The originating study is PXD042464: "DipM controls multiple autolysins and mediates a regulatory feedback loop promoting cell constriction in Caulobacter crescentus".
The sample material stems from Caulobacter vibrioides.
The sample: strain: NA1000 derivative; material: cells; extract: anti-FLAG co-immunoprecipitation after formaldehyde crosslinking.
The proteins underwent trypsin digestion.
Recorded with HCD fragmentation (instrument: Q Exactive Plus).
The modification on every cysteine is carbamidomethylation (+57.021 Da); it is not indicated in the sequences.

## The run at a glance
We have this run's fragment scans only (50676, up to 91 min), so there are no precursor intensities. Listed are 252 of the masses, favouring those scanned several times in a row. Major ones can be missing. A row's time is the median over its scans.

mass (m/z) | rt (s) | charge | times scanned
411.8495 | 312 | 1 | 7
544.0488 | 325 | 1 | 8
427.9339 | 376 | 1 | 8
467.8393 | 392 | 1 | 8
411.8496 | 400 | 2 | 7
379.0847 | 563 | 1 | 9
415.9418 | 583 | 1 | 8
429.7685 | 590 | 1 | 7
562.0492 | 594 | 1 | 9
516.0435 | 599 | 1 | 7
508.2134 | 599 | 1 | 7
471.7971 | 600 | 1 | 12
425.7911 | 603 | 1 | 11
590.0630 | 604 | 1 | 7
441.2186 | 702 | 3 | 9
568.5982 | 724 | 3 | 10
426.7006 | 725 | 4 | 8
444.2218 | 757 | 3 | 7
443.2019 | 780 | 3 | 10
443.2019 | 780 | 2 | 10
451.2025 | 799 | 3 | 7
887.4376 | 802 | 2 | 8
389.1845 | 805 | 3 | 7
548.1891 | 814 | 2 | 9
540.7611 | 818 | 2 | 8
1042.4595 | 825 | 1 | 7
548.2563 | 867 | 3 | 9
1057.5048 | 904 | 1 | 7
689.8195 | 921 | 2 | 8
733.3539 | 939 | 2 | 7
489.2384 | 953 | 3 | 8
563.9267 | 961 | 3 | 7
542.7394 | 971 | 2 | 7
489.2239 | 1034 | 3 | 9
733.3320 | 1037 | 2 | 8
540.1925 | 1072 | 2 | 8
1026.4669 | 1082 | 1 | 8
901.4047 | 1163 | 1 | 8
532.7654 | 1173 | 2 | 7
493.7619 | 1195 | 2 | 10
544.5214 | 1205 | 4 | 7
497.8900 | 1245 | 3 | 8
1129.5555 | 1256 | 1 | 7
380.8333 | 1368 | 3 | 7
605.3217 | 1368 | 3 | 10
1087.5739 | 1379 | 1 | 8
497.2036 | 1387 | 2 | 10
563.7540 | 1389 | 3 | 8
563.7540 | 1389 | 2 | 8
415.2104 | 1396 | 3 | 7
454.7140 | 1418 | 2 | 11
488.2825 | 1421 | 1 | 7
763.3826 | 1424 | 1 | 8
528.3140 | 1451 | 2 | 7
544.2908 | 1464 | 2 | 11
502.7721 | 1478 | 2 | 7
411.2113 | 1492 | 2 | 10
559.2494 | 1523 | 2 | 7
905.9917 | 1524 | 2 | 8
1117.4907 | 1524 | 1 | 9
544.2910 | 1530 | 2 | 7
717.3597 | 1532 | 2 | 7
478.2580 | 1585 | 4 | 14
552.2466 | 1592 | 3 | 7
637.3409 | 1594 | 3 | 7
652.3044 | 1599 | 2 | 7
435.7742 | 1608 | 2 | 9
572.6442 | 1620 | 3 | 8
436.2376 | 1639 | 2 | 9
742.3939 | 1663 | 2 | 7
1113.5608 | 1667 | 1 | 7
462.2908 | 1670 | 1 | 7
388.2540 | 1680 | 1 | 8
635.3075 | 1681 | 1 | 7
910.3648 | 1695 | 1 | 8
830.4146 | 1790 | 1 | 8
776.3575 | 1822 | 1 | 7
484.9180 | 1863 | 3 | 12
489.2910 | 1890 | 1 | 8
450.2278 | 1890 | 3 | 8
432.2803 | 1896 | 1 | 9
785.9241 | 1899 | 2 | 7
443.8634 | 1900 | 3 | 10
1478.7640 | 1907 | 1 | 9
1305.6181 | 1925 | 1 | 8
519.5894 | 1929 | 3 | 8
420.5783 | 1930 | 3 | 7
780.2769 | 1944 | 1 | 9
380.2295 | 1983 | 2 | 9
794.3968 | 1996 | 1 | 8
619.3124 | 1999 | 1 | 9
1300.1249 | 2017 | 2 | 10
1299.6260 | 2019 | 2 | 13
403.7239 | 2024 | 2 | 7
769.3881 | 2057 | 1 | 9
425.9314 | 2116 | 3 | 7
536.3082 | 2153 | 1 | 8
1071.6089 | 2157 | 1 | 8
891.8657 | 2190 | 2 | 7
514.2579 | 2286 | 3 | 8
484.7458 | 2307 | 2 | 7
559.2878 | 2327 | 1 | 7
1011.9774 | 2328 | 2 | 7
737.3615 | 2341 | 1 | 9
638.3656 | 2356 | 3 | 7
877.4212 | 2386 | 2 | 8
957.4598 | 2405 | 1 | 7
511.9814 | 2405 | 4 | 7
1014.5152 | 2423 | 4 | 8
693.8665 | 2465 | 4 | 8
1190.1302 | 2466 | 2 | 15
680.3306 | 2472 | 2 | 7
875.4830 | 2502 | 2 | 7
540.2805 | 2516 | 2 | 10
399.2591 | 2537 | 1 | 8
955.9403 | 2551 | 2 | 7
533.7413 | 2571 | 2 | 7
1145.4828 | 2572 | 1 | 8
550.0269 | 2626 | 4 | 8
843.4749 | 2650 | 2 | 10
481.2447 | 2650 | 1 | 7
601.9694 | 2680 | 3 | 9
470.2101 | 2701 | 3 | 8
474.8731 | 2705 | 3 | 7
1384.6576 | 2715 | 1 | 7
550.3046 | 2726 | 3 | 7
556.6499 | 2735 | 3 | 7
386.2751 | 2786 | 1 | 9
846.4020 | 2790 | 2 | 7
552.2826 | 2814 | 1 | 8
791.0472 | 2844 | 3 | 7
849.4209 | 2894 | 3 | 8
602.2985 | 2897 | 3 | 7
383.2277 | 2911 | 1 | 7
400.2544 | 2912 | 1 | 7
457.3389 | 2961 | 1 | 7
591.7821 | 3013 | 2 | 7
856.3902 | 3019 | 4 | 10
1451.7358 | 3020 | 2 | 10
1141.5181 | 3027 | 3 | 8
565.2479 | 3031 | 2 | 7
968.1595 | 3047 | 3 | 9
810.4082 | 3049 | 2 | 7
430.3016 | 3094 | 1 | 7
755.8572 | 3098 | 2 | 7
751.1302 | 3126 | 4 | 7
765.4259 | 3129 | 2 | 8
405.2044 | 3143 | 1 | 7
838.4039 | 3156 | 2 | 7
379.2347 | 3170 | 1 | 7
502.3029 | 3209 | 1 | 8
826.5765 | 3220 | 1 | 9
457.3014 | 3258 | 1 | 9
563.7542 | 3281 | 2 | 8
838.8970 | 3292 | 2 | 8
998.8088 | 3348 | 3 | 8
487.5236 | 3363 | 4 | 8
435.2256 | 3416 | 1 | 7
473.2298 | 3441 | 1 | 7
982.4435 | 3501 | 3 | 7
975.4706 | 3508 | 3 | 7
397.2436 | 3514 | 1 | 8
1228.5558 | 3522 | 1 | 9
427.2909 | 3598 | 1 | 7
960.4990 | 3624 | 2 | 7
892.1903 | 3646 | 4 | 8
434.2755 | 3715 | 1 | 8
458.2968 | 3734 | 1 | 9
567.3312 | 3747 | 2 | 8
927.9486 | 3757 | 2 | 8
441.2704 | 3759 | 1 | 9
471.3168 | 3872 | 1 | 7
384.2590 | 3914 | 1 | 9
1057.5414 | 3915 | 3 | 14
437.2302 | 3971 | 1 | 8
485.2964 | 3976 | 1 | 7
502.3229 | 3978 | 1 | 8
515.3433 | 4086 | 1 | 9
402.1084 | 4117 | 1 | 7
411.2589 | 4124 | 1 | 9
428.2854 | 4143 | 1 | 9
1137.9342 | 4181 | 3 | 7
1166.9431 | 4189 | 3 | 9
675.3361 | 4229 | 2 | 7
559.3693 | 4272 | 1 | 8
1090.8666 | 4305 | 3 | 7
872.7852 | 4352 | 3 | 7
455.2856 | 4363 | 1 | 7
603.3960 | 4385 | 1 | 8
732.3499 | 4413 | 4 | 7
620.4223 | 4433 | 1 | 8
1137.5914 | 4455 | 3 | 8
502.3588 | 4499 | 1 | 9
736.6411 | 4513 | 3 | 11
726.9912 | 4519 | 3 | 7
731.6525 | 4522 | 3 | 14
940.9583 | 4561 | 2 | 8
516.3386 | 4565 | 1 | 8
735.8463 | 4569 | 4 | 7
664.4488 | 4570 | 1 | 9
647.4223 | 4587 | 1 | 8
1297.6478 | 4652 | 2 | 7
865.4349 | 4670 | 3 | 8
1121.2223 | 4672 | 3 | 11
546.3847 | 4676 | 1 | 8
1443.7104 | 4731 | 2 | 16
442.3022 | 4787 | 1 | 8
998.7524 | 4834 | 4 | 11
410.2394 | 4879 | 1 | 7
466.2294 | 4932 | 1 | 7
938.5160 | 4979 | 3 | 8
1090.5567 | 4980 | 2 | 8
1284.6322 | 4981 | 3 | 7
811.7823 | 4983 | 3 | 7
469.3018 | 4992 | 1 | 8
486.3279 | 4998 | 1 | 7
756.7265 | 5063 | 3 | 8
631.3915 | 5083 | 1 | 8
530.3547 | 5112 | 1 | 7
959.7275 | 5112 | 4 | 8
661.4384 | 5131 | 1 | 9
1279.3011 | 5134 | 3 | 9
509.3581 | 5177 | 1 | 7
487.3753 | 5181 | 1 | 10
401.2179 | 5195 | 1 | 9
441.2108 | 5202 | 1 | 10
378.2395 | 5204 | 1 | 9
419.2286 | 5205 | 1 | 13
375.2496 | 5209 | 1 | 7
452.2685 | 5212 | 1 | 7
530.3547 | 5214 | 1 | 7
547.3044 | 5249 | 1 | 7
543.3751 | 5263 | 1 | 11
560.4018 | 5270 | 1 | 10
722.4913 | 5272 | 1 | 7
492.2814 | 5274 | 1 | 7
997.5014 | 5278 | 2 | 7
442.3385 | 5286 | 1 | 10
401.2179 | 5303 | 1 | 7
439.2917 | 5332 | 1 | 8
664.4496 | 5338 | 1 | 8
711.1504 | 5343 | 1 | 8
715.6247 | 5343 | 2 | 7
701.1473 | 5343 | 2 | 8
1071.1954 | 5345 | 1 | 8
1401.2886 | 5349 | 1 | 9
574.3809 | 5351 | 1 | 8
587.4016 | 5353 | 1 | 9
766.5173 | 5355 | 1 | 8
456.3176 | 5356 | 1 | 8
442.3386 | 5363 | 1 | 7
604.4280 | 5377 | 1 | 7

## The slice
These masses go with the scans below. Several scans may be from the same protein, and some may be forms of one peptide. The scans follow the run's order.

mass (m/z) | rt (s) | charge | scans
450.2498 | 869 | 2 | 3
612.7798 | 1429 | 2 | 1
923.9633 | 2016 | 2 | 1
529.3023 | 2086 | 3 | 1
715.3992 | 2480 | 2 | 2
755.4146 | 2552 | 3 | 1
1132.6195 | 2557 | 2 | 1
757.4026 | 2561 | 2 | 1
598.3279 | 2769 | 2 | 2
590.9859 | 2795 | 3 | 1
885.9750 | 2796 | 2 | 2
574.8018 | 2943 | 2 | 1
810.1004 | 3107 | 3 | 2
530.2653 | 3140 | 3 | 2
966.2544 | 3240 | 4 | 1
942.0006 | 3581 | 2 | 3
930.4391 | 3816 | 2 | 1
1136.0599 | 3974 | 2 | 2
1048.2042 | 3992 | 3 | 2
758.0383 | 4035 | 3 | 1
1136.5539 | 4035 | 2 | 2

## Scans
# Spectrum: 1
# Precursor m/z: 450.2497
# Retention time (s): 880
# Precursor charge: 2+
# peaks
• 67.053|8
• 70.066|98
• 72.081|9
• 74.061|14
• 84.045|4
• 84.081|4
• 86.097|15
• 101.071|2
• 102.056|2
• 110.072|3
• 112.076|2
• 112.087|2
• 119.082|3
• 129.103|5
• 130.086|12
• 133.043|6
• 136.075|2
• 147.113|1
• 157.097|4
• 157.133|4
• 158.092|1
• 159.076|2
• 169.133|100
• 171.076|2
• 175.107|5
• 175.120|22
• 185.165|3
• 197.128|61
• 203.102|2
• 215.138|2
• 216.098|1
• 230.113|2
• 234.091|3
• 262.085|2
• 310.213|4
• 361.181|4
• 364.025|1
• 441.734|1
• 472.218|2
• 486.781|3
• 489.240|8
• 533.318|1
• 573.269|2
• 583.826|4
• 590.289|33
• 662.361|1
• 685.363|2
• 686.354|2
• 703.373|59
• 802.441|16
Assignment: none found

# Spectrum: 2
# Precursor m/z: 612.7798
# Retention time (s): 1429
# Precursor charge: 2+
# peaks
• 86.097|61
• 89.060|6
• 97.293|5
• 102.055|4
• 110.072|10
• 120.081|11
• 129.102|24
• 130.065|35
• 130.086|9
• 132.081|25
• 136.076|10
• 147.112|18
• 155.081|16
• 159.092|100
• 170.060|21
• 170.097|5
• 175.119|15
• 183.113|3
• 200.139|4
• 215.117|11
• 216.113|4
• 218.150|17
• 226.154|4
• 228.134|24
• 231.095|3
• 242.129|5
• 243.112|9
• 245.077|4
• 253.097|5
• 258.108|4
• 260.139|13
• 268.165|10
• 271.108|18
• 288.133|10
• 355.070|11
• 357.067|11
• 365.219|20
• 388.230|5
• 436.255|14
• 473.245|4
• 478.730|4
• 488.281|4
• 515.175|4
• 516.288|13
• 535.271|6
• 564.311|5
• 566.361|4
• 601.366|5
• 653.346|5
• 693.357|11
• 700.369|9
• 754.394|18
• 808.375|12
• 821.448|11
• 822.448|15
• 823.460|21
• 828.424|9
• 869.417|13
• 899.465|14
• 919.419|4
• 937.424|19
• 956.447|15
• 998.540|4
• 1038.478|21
Assignment: WTEDEQAFAK
ID confidence: very high
Peak labels: 102.055 is imm E, 120.081 is imm F, 129.102 is y1-H2O, 130.086 is y1-NH3, 147.112 is y1, 159.092 is imm W, 200.139 is y2-H2O, 218.150 is y2, 260.139 is a2, 288.133 is b2, 365.219 is y3, 436.255 is y4, 564.311 is y5, 693.357 is y6, 808.375 is y7, 919.419 is y8-H2O, 937.424 is y8, 1038.478 is y9

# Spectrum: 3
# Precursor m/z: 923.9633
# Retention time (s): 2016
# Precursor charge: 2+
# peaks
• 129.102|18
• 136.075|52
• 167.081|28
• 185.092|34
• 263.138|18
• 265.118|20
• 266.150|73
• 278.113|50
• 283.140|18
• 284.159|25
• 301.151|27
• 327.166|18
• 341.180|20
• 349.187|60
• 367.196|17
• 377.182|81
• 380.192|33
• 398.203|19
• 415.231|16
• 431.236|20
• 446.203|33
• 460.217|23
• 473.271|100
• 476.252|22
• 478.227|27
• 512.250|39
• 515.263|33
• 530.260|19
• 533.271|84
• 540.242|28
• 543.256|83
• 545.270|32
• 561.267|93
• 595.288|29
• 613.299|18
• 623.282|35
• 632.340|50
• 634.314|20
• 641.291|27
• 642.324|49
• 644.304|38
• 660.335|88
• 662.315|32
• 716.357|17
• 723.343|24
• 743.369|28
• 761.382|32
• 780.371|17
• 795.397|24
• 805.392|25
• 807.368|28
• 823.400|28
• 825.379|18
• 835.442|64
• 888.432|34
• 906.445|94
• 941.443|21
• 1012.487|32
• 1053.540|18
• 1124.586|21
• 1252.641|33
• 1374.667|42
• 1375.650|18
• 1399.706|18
Assignment: KGDFFGAAFAPAGHPSAAK
ID confidence: high
Peak labels: 129.102 is y1-H2O, 283.140 is b3-H2O, 301.151 is b3, 473.271 is y5, 595.288 is b5, 723.343 is b7, 835.442 is y9, 941.443 is b9, 1012.487 is b10, 1053.540 is y11, 1124.586 is y12, 1252.641 is y14, 1374.667 is b14, 1399.706 is y15

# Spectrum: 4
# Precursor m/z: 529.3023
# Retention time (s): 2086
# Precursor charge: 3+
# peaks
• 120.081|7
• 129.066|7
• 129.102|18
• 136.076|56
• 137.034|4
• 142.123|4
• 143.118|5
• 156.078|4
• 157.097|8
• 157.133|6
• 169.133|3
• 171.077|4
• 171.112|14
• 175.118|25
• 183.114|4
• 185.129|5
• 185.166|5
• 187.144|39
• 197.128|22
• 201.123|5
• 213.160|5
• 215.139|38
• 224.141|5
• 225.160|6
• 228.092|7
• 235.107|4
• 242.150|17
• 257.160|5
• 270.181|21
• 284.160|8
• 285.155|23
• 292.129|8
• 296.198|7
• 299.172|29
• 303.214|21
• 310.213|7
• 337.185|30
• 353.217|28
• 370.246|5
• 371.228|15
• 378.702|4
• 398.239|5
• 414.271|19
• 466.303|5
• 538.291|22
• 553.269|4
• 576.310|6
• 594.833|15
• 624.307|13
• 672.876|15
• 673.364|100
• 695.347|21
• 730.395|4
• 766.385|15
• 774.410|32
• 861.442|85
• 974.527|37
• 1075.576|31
Assignment: GAIGVITLSTPSGEKR
ID confidence: very high
Peak labels: 129.066 is b2, 129.102 is internal GV-CO, 143.118 is internal IG-CO, 157.097 is internal GV, 157.133 is internal AI-CO, 171.112 is internal IG, 175.118 is y1, 183.114 is internal LS-H2O, 185.129 is internal AI, 185.166 is internal VI-CO, 187.144 is internal IT-CO, 197.128 is internal IT-H2O, 201.123 is internal LS, 213.160 is internal VI, 215.139 is internal IT, 224.141 is b3-H2O, 242.150 is b3, 270.181 is internal IGV, 299.172 is b4, 303.214 is y2, 337.185 is y6(2+), 370.246 is a5, 371.228 is internal GVIT, 378.702 is y7-H2O(2+), 398.239 is b5, 538.291 is y10(2+), 576.310 is y5, 594.833 is y11(2+), 672.876 is y13(2+), 673.364 is y6, 774.410 is y7, 861.442 is y8, 974.527 is y9, 1075.576 is y10

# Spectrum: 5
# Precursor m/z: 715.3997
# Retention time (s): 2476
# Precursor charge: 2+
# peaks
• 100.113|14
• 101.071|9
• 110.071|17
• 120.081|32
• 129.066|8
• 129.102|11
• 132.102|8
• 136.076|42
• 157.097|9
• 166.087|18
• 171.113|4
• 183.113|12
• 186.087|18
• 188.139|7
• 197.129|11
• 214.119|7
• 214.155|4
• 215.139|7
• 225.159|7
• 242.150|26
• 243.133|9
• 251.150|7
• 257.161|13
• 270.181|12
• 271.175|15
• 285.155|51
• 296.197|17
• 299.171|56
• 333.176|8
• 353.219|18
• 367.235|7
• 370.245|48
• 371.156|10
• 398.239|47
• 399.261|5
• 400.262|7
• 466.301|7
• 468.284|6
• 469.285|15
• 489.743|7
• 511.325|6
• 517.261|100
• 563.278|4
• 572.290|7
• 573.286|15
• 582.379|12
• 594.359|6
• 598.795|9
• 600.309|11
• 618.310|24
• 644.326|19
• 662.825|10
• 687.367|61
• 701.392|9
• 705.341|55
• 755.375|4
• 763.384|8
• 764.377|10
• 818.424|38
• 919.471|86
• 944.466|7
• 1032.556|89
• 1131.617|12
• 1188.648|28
Compared with scan 4, the neutral mass is about 156.10 Da lighter. Shared peaks include scan 4's b2, b3, b4 and b5. Moved by the same mass: scan 4's y6 to 517.261 (y5 here), y7 to 618.310 (y6 here), y8 to 705.341 (y7 here), y9 to 818.424 (y8 here), y10 to 919.471 (y9 here).
Assignment: GAIGVITLSTPSGEK
ID confidence: very high
Peak labels: 101.071 is a2, 129.066 is b2, 129.102 is y1-H2O, 157.097 is internal GV, 171.113 is internal IG, 197.129 is internal IT-H2O, 214.155 is a3, 215.139 is internal IT, 242.150 is b3, 270.181 is internal IGV, 271.175 is a4, 299.171 is b4, 333.176 is y3, 370.245 is a5, 371.156 is internal PSGE, 398.239 is b5, 511.325 is b6, 517.261 is y5, 594.359 is b7-H2O, 618.310 is y6, 705.341 is y7, 818.424 is y8, 919.471 is y9, 1032.556 is y10, 1131.617 is y11, 1188.648 is y12

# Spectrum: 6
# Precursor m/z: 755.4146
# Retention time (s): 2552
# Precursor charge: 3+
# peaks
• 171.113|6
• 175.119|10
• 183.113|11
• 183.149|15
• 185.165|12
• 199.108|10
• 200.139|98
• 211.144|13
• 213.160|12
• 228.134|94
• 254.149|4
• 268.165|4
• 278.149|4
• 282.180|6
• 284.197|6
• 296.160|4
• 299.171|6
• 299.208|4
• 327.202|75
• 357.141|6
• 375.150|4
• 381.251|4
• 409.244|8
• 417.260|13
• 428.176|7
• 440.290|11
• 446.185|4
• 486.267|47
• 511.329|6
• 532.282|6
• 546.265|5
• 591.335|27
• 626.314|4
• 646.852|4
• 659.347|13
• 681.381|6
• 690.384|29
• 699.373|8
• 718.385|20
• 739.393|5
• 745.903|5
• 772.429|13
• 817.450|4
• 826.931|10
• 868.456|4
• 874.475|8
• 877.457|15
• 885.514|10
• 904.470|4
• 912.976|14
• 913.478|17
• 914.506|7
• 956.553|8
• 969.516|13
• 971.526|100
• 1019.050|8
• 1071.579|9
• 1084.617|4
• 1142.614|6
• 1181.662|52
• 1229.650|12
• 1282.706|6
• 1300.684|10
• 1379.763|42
Assignment: NIVIATGSEPTPLPGVSVDNKR
ID confidence: very high
Peak labels: 171.113 is internal PT-CO, 175.119 is y1, 185.165 is internal IV-CO, 199.108 is internal PT, 200.139 is a2, 213.160 is internal IV, 228.134 is b2, 254.149 is internal PGV, 268.165 is internal LPG, 278.149 is internal PTP-H2O, 284.197 is internal VIA, 296.160 is internal PTP, 299.208 is a3, 327.202 is b3, 375.150 is internal TGSE, 409.244 is internal PTPL, 417.260 is y3, 440.290 is b4, 486.267 is y9(2+), 511.329 is b5, 532.282 is y4, 591.335 is y11(2+), 681.381 is y13-H2O(2+), 690.384 is y13(2+), 718.385 is y6, 739.393 is b8-NH3, 745.903 is y14-H2O(2+), 817.450 is y7, 826.931 is y16(2+), 874.475 is y8, 877.457 is y17(2+), 904.470 is y18-NH3(2+), 912.976 is y18(2+), 913.478 is y18(2+)+i, 969.516 is y19(2+), 971.526 is y9, 1019.050 is y20(2+), 1084.617 is y10, 1181.662 is y11, 1282.706 is y12, 1379.763 is y13
Probably co-isolated: LPASADALILENQR, 2+, precursor 755.92. Ions: 211.144 is b2, 282.180 is b3, 546.265 is y4, 626.314 is b7, 659.347 is y5, 772.429 is y6, 885.514 is y7, 956.553 is y8, 1071.579 is y9, 1142.614 is y10, 1229.650 is y11, 1300.684 is y12

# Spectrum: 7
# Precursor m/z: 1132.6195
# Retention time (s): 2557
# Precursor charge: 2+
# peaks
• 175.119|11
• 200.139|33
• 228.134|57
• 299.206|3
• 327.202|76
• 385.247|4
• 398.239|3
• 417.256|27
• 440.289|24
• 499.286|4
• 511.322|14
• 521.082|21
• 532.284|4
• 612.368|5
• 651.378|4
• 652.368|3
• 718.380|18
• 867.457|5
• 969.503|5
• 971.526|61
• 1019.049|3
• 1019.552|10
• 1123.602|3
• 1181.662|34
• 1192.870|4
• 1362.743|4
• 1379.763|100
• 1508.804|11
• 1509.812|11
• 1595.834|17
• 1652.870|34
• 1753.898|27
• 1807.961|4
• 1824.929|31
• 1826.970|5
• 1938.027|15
The same neutral mass as scan 6, in a different charge state and at about the same time. Recurring here: that scan's y1, y3, y4, y6, y9, y11, y13 and y20(2+).
Assignment: NIVIATGSEPTPLPGVSVDNKR
ID confidence: very high
Peak labels: 175.119 is y1, 200.139 is a2, 228.134 is b2, 299.206 is a3, 327.202 is b3, 385.247 is internal VIAT, 417.256 is y3, 440.289 is b4, 511.322 is b5, 532.284 is y4, 612.368 is b6, 651.378 is b7-H2O, 652.368 is b7-NH3, 718.380 is y6, 867.457 is b9-H2O, 971.526 is y9, 1019.049 is y20(2+), 1123.602 is precursor-H2O(2+), 1181.662 is y11, 1362.743 is y13-NH3, 1379.763 is y13, 1508.804 is y14, 1509.812 is y14+i, 1595.834 is y15, 1652.870 is y16, 1753.898 is y17, 1824.929 is y18, 1938.027 is y19

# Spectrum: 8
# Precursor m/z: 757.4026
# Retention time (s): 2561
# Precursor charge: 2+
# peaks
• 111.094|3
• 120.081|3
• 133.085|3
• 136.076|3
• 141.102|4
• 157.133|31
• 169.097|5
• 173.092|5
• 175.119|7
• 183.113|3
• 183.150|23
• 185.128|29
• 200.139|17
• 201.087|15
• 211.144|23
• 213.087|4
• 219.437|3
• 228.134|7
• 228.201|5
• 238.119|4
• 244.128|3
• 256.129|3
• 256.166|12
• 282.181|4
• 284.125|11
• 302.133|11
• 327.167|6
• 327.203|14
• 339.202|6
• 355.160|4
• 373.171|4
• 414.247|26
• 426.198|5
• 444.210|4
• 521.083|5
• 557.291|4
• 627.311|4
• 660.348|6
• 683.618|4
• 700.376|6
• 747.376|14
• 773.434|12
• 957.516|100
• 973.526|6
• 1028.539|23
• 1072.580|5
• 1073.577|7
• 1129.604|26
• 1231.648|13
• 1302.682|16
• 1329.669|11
Assignment: AIAETAPIFADAPAR
ID confidence: very high
Peak labels: 120.081 is imm F, 141.102 is internal AP-CO, 157.133 is a2, 169.097 is internal AP, 173.092 is internal TA, 175.119 is y1, 183.150 is internal PI-CO, 185.128 is b2, 201.087 is internal AE, 211.144 is internal PI, 256.166 is b3, 282.181 is internal API, 284.125 is internal DAP, 302.133 is internal AET, 355.160 is internal ADAP, 373.171 is internal AETA, 414.247 is y4, 557.291 is b6, 747.376 is y7, 957.516 is y9, 1028.539 is y10, 1129.604 is y11, 1329.669 is y13

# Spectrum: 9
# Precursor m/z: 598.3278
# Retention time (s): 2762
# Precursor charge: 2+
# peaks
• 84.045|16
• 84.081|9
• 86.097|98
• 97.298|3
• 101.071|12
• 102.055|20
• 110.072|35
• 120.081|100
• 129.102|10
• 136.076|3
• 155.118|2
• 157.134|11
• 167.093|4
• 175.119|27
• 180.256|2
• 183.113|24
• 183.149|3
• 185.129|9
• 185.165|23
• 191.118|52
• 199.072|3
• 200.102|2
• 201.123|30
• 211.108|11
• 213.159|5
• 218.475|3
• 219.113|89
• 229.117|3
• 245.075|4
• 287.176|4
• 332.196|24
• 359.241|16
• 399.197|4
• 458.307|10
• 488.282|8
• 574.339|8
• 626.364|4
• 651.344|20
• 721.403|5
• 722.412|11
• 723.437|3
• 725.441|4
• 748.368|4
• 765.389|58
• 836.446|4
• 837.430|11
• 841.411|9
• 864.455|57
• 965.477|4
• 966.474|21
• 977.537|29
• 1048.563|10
Assignment: FALVNYEIAR
ID confidence: very high
Peak labels: 84.045 is imm E-H2O, 86.097 is imm L/I, 102.055 is imm E, 120.081 is imm F, 136.076 is imm Y, 157.134 is internal AL-CO, 175.119 is y1, 185.129 is internal AL, 185.165 is internal LV-CO, 191.118 is a2, 213.159 is internal LV, 219.113 is b2, 332.196 is b3, 359.241 is y3, 488.282 is y4, 651.344 is y5, 748.368 is y6-NH3, 765.389 is y6, 864.455 is y7, 977.537 is y8, 1048.563 is y9

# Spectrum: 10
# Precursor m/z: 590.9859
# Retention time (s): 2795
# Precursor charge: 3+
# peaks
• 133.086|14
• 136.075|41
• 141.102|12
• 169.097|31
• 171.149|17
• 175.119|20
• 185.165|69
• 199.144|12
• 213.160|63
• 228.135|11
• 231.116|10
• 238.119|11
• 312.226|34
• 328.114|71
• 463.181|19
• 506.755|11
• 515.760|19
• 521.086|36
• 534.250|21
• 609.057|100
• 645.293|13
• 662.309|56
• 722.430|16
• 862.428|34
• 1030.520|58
Assignment: IVVMLGGAPASIQTEER
ID confidence: high
Peak labels: 141.102 is internal AP-CO, 169.097 is internal AP, 171.149 is internal VV-CO, 175.119 is y1, 185.165 is a2, 199.144 is internal VV, 213.160 is b2, 228.135 is internal LGG, 231.116 is internal VM, 312.226 is b3, 506.755 is y9-H2O(2+), 515.760 is y9(2+), 534.250 is y4, 645.293 is y5-NH3, 662.309 is y5, 862.428 is y7, 1030.520 is y9

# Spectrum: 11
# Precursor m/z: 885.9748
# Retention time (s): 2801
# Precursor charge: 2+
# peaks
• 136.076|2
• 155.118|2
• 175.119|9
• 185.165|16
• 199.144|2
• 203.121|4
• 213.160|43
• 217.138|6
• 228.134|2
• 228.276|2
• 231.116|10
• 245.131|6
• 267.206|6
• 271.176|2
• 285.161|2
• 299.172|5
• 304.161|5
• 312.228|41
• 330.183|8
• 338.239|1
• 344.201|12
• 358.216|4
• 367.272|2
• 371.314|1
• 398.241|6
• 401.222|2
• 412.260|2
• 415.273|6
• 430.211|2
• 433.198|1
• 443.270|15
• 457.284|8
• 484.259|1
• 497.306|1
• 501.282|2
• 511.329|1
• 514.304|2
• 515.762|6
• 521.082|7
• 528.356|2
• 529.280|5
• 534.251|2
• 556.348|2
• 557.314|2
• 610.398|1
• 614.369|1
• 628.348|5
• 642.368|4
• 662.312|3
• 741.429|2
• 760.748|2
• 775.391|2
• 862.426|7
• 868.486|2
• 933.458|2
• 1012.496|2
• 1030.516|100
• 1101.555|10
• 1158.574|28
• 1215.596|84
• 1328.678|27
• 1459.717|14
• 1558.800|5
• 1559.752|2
Same neutral mass as scan 10, in a different charge state and at about the same time. The peaks in common include scan 10's b2, b3, y1, y4, y5, y7, y9 and y9(2+).
Assignment: IVVMLGGAPASIQTEER
ID confidence: very high
Peak labels: 175.119 is y1, 185.165 is a2, 199.144 is internal VV, 203.121 is internal VM-CO, 213.160 is b2, 217.138 is internal ML-CO, 228.134 is internal LGG, 231.116 is internal VM, 245.131 is internal ML, 299.172 is internal LGGA, 304.161 is y2, 312.228 is b3, 330.183 is internal VVM, 344.201 is internal VML, 401.222 is internal VMLG, 415.273 is a4, 443.270 is b4, 515.762 is y9(2+), 528.356 is a5, 534.251 is y4, 556.348 is b5, 662.312 is y5, 741.429 is b8, 775.391 is y6, 862.426 is y7, 933.458 is y8, 1012.496 is y9-H2O, 1030.516 is y9, 1101.555 is y10, 1158.574 is y11, 1215.596 is y12, 1328.678 is y13, 1459.717 is y14, 1558.800 is y15

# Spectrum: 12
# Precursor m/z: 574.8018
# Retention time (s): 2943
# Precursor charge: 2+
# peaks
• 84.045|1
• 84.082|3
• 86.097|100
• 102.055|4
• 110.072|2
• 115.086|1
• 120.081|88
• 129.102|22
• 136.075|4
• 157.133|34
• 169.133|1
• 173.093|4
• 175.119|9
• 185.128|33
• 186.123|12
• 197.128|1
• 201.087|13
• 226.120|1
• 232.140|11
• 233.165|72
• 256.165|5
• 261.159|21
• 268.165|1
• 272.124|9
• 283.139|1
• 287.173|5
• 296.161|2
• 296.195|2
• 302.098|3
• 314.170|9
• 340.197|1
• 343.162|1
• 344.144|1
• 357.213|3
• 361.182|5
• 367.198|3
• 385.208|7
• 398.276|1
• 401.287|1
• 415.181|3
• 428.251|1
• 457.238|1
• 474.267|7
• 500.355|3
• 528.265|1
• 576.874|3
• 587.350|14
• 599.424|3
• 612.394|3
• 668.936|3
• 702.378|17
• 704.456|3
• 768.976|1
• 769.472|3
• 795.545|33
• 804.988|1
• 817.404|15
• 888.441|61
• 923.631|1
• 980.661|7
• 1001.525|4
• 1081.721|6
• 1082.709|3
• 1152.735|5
Assignment: FLADDLLEGR
ID confidence: very high
Peak labels: 84.045 is imm E-H2O, 86.097 is imm L/I, 102.055 is imm E, 120.081 is imm F, 157.133 is internal LA-CO, 175.119 is y1, 185.128 is internal LA, 232.140 is y2, 233.165 is a2, 261.159 is b2, 302.098 is internal ADD, 344.144 is internal DDL, 361.182 is y3, 415.181 is internal LADD, 457.238 is y4-NH3, 474.267 is y4, 587.350 is y5, 702.378 is y6, 817.404 is y7, 888.441 is y8, 1001.525 is y9

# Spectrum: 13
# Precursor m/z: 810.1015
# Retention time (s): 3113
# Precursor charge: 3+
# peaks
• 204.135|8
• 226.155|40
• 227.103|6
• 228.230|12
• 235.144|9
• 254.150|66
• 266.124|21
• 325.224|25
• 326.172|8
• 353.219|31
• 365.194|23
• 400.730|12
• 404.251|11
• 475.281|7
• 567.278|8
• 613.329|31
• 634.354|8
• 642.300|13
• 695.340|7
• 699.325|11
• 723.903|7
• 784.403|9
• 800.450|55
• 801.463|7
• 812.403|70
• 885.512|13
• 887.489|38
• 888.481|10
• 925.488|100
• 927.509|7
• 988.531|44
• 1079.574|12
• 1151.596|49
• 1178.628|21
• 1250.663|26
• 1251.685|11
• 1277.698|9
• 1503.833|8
Assignment: AGHVNYGIIPGVVYTSPEVATVGK
ID confidence: very high
Peak labels: 204.135 is y2, 227.103 is internal PE, 254.150 is internal PGV, 266.124 is b3, 326.172 is internal PEV, 353.219 is internal PGVV, 365.194 is b4, 400.730 is y8(2+), 404.251 is y4, 475.281 is y5, 642.300 is b6, 699.325 is b7, 800.450 is y8, 812.403 is b8, 887.489 is y9, 925.488 is b9, 988.531 is y10, 1079.574 is b11, 1151.596 is y11, 1178.628 is b12, 1250.663 is y12, 1277.698 is b13

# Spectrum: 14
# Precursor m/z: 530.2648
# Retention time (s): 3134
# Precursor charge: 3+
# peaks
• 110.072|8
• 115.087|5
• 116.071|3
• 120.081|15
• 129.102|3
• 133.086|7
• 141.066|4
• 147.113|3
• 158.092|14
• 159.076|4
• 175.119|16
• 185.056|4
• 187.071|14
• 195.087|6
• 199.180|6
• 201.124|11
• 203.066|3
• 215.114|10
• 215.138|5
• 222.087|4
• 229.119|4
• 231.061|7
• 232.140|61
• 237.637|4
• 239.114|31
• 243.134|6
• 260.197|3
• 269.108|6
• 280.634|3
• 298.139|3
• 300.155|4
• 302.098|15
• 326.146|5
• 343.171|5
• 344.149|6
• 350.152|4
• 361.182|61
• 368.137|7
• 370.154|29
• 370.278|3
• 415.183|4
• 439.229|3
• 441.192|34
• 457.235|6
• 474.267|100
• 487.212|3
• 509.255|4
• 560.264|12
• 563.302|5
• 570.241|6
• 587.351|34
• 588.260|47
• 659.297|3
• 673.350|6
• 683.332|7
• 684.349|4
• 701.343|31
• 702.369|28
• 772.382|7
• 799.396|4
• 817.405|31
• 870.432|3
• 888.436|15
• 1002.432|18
Compared with scan 12, this peptide measures about 440.18 Da heavier. Recurring here: that scan's y1, y2, y3, y4, y5, y7 and y8. Moved by the same mass: scan 12's b2 to 701.343 (b6 here).
Assignment: THMAFLADDLLEGR
ID confidence: very high
Peak labels: 110.072 is imm H, 120.081 is imm F, 158.092 is y1-NH3, 159.076 is internal AD-CO, 175.119 is y1, 187.071 is internal AD, 201.124 is internal DL-CO, 203.066 is internal DD-CO, 215.114 is y2-NH3, 215.138 is internal LE-CO, 229.119 is internal DL, 231.061 is internal DD, 232.140 is y2, 237.637 is y4(2+), 239.114 is b2, 243.134 is internal LE, 269.108 is internal HM, 300.155 is internal LAD, 302.098 is internal ADD, 343.171 is y3-H2O, 350.152 is internal MAF, 361.182 is y3, 370.154 is b3, 415.183 is internal LADD, 441.192 is b4, 457.235 is y4-NH3, 474.267 is y4, 487.212 is internal HMAF, 560.264 is a5, 587.351 is y5, 588.260 is b5, 673.350 is a6, 683.332 is b6-H2O, 701.343 is b6, 772.382 is b7, 799.396 is y7-H2O, 817.405 is y7, 870.432 is y8-H2O, 888.436 is y8, 1002.432 is b9

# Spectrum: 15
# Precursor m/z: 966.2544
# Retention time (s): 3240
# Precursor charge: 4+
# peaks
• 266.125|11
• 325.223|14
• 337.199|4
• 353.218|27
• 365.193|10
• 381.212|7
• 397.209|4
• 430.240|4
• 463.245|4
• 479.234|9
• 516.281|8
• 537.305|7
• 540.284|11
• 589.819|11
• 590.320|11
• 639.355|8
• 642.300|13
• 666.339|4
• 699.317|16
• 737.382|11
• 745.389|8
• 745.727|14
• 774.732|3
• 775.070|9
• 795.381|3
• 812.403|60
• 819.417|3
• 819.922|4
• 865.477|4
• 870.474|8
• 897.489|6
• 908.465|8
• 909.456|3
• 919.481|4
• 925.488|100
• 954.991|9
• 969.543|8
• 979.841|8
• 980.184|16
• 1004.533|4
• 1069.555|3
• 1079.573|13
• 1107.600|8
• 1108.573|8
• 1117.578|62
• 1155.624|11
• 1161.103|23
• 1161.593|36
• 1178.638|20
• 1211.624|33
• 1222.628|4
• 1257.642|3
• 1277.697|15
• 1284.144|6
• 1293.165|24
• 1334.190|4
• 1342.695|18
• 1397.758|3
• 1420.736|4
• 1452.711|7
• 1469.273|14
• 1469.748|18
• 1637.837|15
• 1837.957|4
Compared with scan 13, this peptide measures about 1433.71 Da heavier. Shared peaks include scan 13's b4, b6, b7, b8, b9, b11, b12 and b13. Moved by the same mass, divided by the ion's charge: scan 13's y2 to 1637.837 (y15 here), y4 to 1837.957 (y17 here), y8(2+) to 1117.578 (y21(2+) here).
Assignment: AGHVNYGIIPGVVYTSPEVATVGKTEDELKAEGVAYK
ID confidence: very high
Peak labels: 266.125 is b3, 337.199 is a4, 353.218 is internal PGVV, 365.193 is b4, 381.212 is y3, 397.209 is internal PEVA, 463.245 is b9(2+), 479.234 is b5, 516.281 is internal PGVVY, 537.305 is y5, 540.284 is b11(2+), 589.819 is b12(2+), 590.320 is b12(2+)+i, 639.355 is b13(2+), 642.300 is b6, 666.339 is y6, 699.317 is b7, 737.382 is y7, 745.389 is y21(3+), 745.727 is y21(3+)+i, 795.381 is b8-NH3, 812.403 is b8, 819.417 is y15(2+), 819.922 is y15(2+)+i, 865.477 is y8, 897.489 is a9, 908.465 is b9-NH3, 919.481 is y17(2+), 925.488 is b9, 954.991 is y18(2+), 979.841 is y28(3+), 980.184 is y28(3+)+i, 1004.533 is y19(2+), 1079.573 is b11, 1107.600 is y10, 1108.573 is y21-H2O(2+), 1117.578 is y21(2+), 1161.103 is y22(2+), 1161.593 is b12-NH3, 1178.638 is b12, 1211.624 is y23(2+), 1222.628 is y11, 1277.697 is b13, 1284.144 is y24-H2O(2+), 1293.165 is y24(2+), 1334.190 is y25-NH3(2+), 1342.695 is y25(2+), 1420.736 is y27(2+), 1452.711 is y13, 1469.273 is y28(2+), 1637.837 is y15, 1837.957 is y17

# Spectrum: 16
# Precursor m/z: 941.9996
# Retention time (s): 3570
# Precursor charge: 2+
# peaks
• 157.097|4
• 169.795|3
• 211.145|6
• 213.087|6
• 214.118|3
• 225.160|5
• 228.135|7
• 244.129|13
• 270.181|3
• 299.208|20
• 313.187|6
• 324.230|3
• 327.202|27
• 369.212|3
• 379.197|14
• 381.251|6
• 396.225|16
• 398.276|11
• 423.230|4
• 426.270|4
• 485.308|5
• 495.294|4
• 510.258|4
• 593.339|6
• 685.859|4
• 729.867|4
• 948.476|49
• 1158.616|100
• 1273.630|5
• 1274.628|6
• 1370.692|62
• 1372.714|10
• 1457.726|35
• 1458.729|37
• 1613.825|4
Assignment: VGIGVSPDPLPEEGLFTR
ID confidence: very high
Peak labels: 157.097 is b2, 211.145 is internal PL, 213.087 is internal PD, 228.135 is internal GIG, 244.129 is internal GVS, 270.181 is b3, 299.208 is a4, 327.202 is b4, 398.276 is a5, 423.230 is y3, 426.270 is b5, 495.294 is b6-H2O, 593.339 is y5, 948.476 is y8, 1158.616 is y10, 1273.630 is y11, 1274.628 is y11+i, 1370.692 is y12, 1457.726 is y13, 1458.729 is y13+i, 1613.825 is y15

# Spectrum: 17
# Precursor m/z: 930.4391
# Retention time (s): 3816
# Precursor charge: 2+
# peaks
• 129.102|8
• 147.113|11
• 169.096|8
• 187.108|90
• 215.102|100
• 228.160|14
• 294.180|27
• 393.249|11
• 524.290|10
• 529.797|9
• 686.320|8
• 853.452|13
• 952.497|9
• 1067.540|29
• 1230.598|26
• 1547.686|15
Assignment: DVVDNSYDVSELMVFK
ID confidence: very high
Peak labels: 129.102 is y1-H2O, 147.113 is y1, 187.108 is a2, 215.102 is b2, 294.180 is y2, 393.249 is y3, 524.290 is y4, 853.452 is y7, 1067.540 is y9, 1230.598 is y10

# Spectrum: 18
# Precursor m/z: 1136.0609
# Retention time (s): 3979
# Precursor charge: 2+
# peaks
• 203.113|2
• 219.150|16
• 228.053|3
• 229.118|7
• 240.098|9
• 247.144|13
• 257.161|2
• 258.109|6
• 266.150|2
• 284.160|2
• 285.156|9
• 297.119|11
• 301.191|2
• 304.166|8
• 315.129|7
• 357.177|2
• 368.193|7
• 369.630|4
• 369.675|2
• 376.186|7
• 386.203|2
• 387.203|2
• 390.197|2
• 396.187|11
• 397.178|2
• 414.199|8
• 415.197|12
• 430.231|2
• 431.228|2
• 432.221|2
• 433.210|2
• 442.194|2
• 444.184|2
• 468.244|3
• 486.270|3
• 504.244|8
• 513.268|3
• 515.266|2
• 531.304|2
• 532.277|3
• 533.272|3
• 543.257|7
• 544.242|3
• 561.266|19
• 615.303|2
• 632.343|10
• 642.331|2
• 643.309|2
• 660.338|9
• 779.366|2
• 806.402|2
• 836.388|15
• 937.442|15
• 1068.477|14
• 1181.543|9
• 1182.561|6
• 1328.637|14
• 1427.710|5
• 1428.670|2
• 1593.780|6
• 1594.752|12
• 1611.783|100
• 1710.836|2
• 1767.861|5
Assignment: FVEQGVPSVFLMTGFQNGGEK
ID confidence: very high
Peak labels: 219.150 is a2, 229.118 is internal VE, 240.098 is internal EQ-H2O, 247.144 is b2, 258.109 is internal EQ, 266.150 is internal VPS-H2O, 284.160 is internal VPS, 285.156 is internal QGV, 297.119 is internal EQG-H2O, 315.129 is internal EQG, 357.177 is internal VEQ, 376.186 is b3, 390.197 is y4, 414.199 is internal VEQG, 431.228 is internal PSVF, 504.244 is b4, 533.272 is a5, 543.257 is b5-H2O, 544.242 is b5-NH3, 561.266 is b5, 632.343 is a6, 643.309 is b6-NH3, 660.338 is b6, 779.366 is y7, 806.402 is y15(2+), 836.388 is y8, 937.442 is y9, 1068.477 is y10, 1328.637 is y12, 1427.710 is y13, 1593.780 is y15-H2O, 1594.752 is y15-NH3, 1611.783 is y15, 1710.836 is y16, 1767.861 is b16

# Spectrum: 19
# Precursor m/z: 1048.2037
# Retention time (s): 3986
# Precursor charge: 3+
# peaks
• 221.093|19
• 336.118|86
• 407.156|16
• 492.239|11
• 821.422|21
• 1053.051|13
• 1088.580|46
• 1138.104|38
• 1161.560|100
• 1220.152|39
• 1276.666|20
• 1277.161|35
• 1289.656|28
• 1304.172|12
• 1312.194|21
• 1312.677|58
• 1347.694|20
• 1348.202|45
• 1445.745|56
Assignment: GYDIAANYVAAQYALLGVKPAGDNGSFLQR
ID confidence: high
Peak labels: 221.093 is b2, 336.118 is b3, 821.422 is y7, 1053.051 is y20(2+), 1088.580 is y21(2+), 1138.104 is y22(2+), 1161.560 is y11, 1276.666 is y24(2+), 1277.161 is y24(2+)+i, 1289.656 is y12, 1312.194 is y25(2+), 1347.694 is y26(2+), 1348.202 is y26(2+)+i, 1445.745 is y14

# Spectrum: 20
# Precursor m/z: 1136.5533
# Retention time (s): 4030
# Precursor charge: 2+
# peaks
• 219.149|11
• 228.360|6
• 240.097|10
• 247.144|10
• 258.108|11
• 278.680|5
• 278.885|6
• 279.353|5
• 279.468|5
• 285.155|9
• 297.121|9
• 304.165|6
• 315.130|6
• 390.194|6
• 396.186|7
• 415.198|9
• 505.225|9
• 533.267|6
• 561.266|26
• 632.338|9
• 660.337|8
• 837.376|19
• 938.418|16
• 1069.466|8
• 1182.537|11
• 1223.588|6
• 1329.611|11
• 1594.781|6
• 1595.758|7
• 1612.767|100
Against scan 18, the neutral mass is about 0.98 Da heavier. Recurring here: that scan's b2, b5, b6 and y4. Shifted by that mass: scan 18's y8 to 837.376, y9 to 938.418, y10 to 1069.466, y12 to 1329.611, y15 to 1612.767.
Assignment: FVEQGVPSVFLMTGFQN(deam)GGEK
ID confidence: very high
Peak labels: 219.149 is a2, 240.097 is internal EQ-H2O, 247.144 is b2, 258.108 is internal EQ, 285.155 is internal QGV, 297.121 is internal EQG-H2O, 315.130 is internal EQG, 390.194 is y4, 505.225 is y5, 561.266 is b5, 632.338 is a6, 660.337 is b6, 837.376 is y8, 938.418 is y9, 1069.466 is y10, 1182.537 is y11, 1329.611 is y12, 1594.781 is y15-H2O, 1595.758 is y15-NH3, 1612.767 is y15

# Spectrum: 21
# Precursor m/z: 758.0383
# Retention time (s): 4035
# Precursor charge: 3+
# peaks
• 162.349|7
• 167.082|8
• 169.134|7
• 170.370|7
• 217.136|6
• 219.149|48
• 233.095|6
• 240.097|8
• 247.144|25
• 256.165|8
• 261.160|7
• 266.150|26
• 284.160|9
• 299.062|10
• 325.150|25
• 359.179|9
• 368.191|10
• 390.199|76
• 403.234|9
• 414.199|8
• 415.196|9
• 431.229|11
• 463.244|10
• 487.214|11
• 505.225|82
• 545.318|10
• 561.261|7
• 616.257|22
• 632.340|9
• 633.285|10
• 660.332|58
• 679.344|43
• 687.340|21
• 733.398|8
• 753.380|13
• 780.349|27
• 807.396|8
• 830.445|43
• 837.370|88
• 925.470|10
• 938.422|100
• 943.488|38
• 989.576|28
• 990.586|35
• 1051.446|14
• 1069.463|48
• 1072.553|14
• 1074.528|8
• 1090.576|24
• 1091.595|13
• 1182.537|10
The same neutral mass as scan 20, at another charge and at about the same time. The peaks in common include scan 20's b5, b6, y4, y5, y8, y9, y10 and y11.
Assignment: FVEQGVPSVFLMTGFQN(deam)GGEK
ID confidence: very high
Peak labels: 219.149 is a2, 233.095 is internal MT, 247.144 is b2, 261.160 is internal FL, 266.150 is internal VPS-H2O, 284.160 is internal VPS, 390.199 is y4, 414.199 is internal VEQG, 431.229 is internal PSVF, 487.214 is b4-NH3, 505.225 is y5, 561.261 is b5, 616.257 is y6-NH3, 632.340 is a6, 633.285 is y6, 660.332 is b6, 780.349 is y7, 837.370 is y8, 925.470 is b9-H2O, 938.422 is y9, 943.488 is b9, 1051.446 is y10-H2O, 1069.463 is y10, 1072.553 is b10-H2O, 1182.537 is y11

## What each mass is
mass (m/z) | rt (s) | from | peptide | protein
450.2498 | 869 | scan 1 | unassigned | -
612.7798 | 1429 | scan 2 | WTEDEQAFAK | Aminobenzoyl-glutamate utilization protein B (A0A0H3C7W5)
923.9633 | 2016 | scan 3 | KGDFFGAAFAPAGHPSAAK | Aminopeptidase (A0A0H3CBT6)
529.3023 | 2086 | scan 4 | GAIGVITLSTPSGEKR | Aminopeptidase (A0A0H3CBT6)
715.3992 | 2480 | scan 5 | GAIGVITLSTPSGEK | Aminopeptidase (A0A0H3CBT6)
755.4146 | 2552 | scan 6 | NIVIATGSEPTPLPGVSVDNKR | Dihydrolipoyl dehydrogenase (A0A0H3C3C8)
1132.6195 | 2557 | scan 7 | NIVIATGSEPTPLPGVSVDNKR | Dihydrolipoyl dehydrogenase (A0A0H3C3C8)
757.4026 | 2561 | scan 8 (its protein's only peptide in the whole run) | AIAETAPIFADAPAR | Family 67 glycosyl hydrolase protein (A0A0H3C783) (rests on one peptide)
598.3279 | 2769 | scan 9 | FALVNYEIAR | Aminopeptidase (A0A0H3CBT6)
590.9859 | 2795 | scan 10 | IVVMLGGAPASIQTEER | Aminopeptidase (A0A0H3CBT6)
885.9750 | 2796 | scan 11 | IVVMLGGAPASIQTEER | Aminopeptidase (A0A0H3CBT6)
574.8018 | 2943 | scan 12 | FLADDLLEGR | Aminopeptidase (A0A0H3CBT6)
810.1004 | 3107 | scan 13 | AGHVNYGIIPGVVYTSPEVATVGK | Dihydrolipoyl dehydrogenase (A0A0H3C3C8)
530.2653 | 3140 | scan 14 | THMAFLADDLLEGR | Aminopeptidase (A0A0H3CBT6)
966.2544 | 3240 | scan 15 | AGHVNYGIIPGVVYTSPEVATVGKTEDELKAEGVAYK | Dihydrolipoyl dehydrogenase (A0A0H3C3C8)
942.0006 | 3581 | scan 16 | VGIGVSPDPLPEEGLFTR | Aminopeptidase (A0A0H3CBT6)
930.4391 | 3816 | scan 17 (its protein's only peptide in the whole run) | DVVDNSYDVSELMVFK | Dimeric ferredoxin-like protein (A0A0H3C9L3) (rests on one peptide)
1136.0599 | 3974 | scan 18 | FVEQGVPSVFLMTGFQNGGEK | Aminopeptidase (A0A0H3CBT6)
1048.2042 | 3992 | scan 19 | GYDIAANYVAAQYALLGVKPAGDNGSFLQR | Aminopeptidase (A0A0H3CBT6)
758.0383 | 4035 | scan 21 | FVEQGVPSVFLMTGFQN(deam)GGEK | Aminopeptidase (A0A0H3CBT6)
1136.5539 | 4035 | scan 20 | FVEQGVPSVFLMTGFQN(deam)GGEK | Aminopeptidase (A0A0H3CBT6)

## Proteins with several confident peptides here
- Scans 3, 4, 5, 9, 10, 11, 12, 14, 16, 18, 19, 20 and 21: 10 peptides of Aminopeptidase (CCNA_02933, A0A0H3CBT6). These scans cover residues 58-71, 77-106, 181-197, 214-229, 459-476, 482-502, 531-540 and 553-571 of its 571 residues.
- Scans 6, 7, 13 and 15: 3 peptides of Dihydrolipoyl dehydrogenase (CCNA_00346, A0A0H3C3C8). These scans cover residues 139-160 and 339-375 of its 466 residues.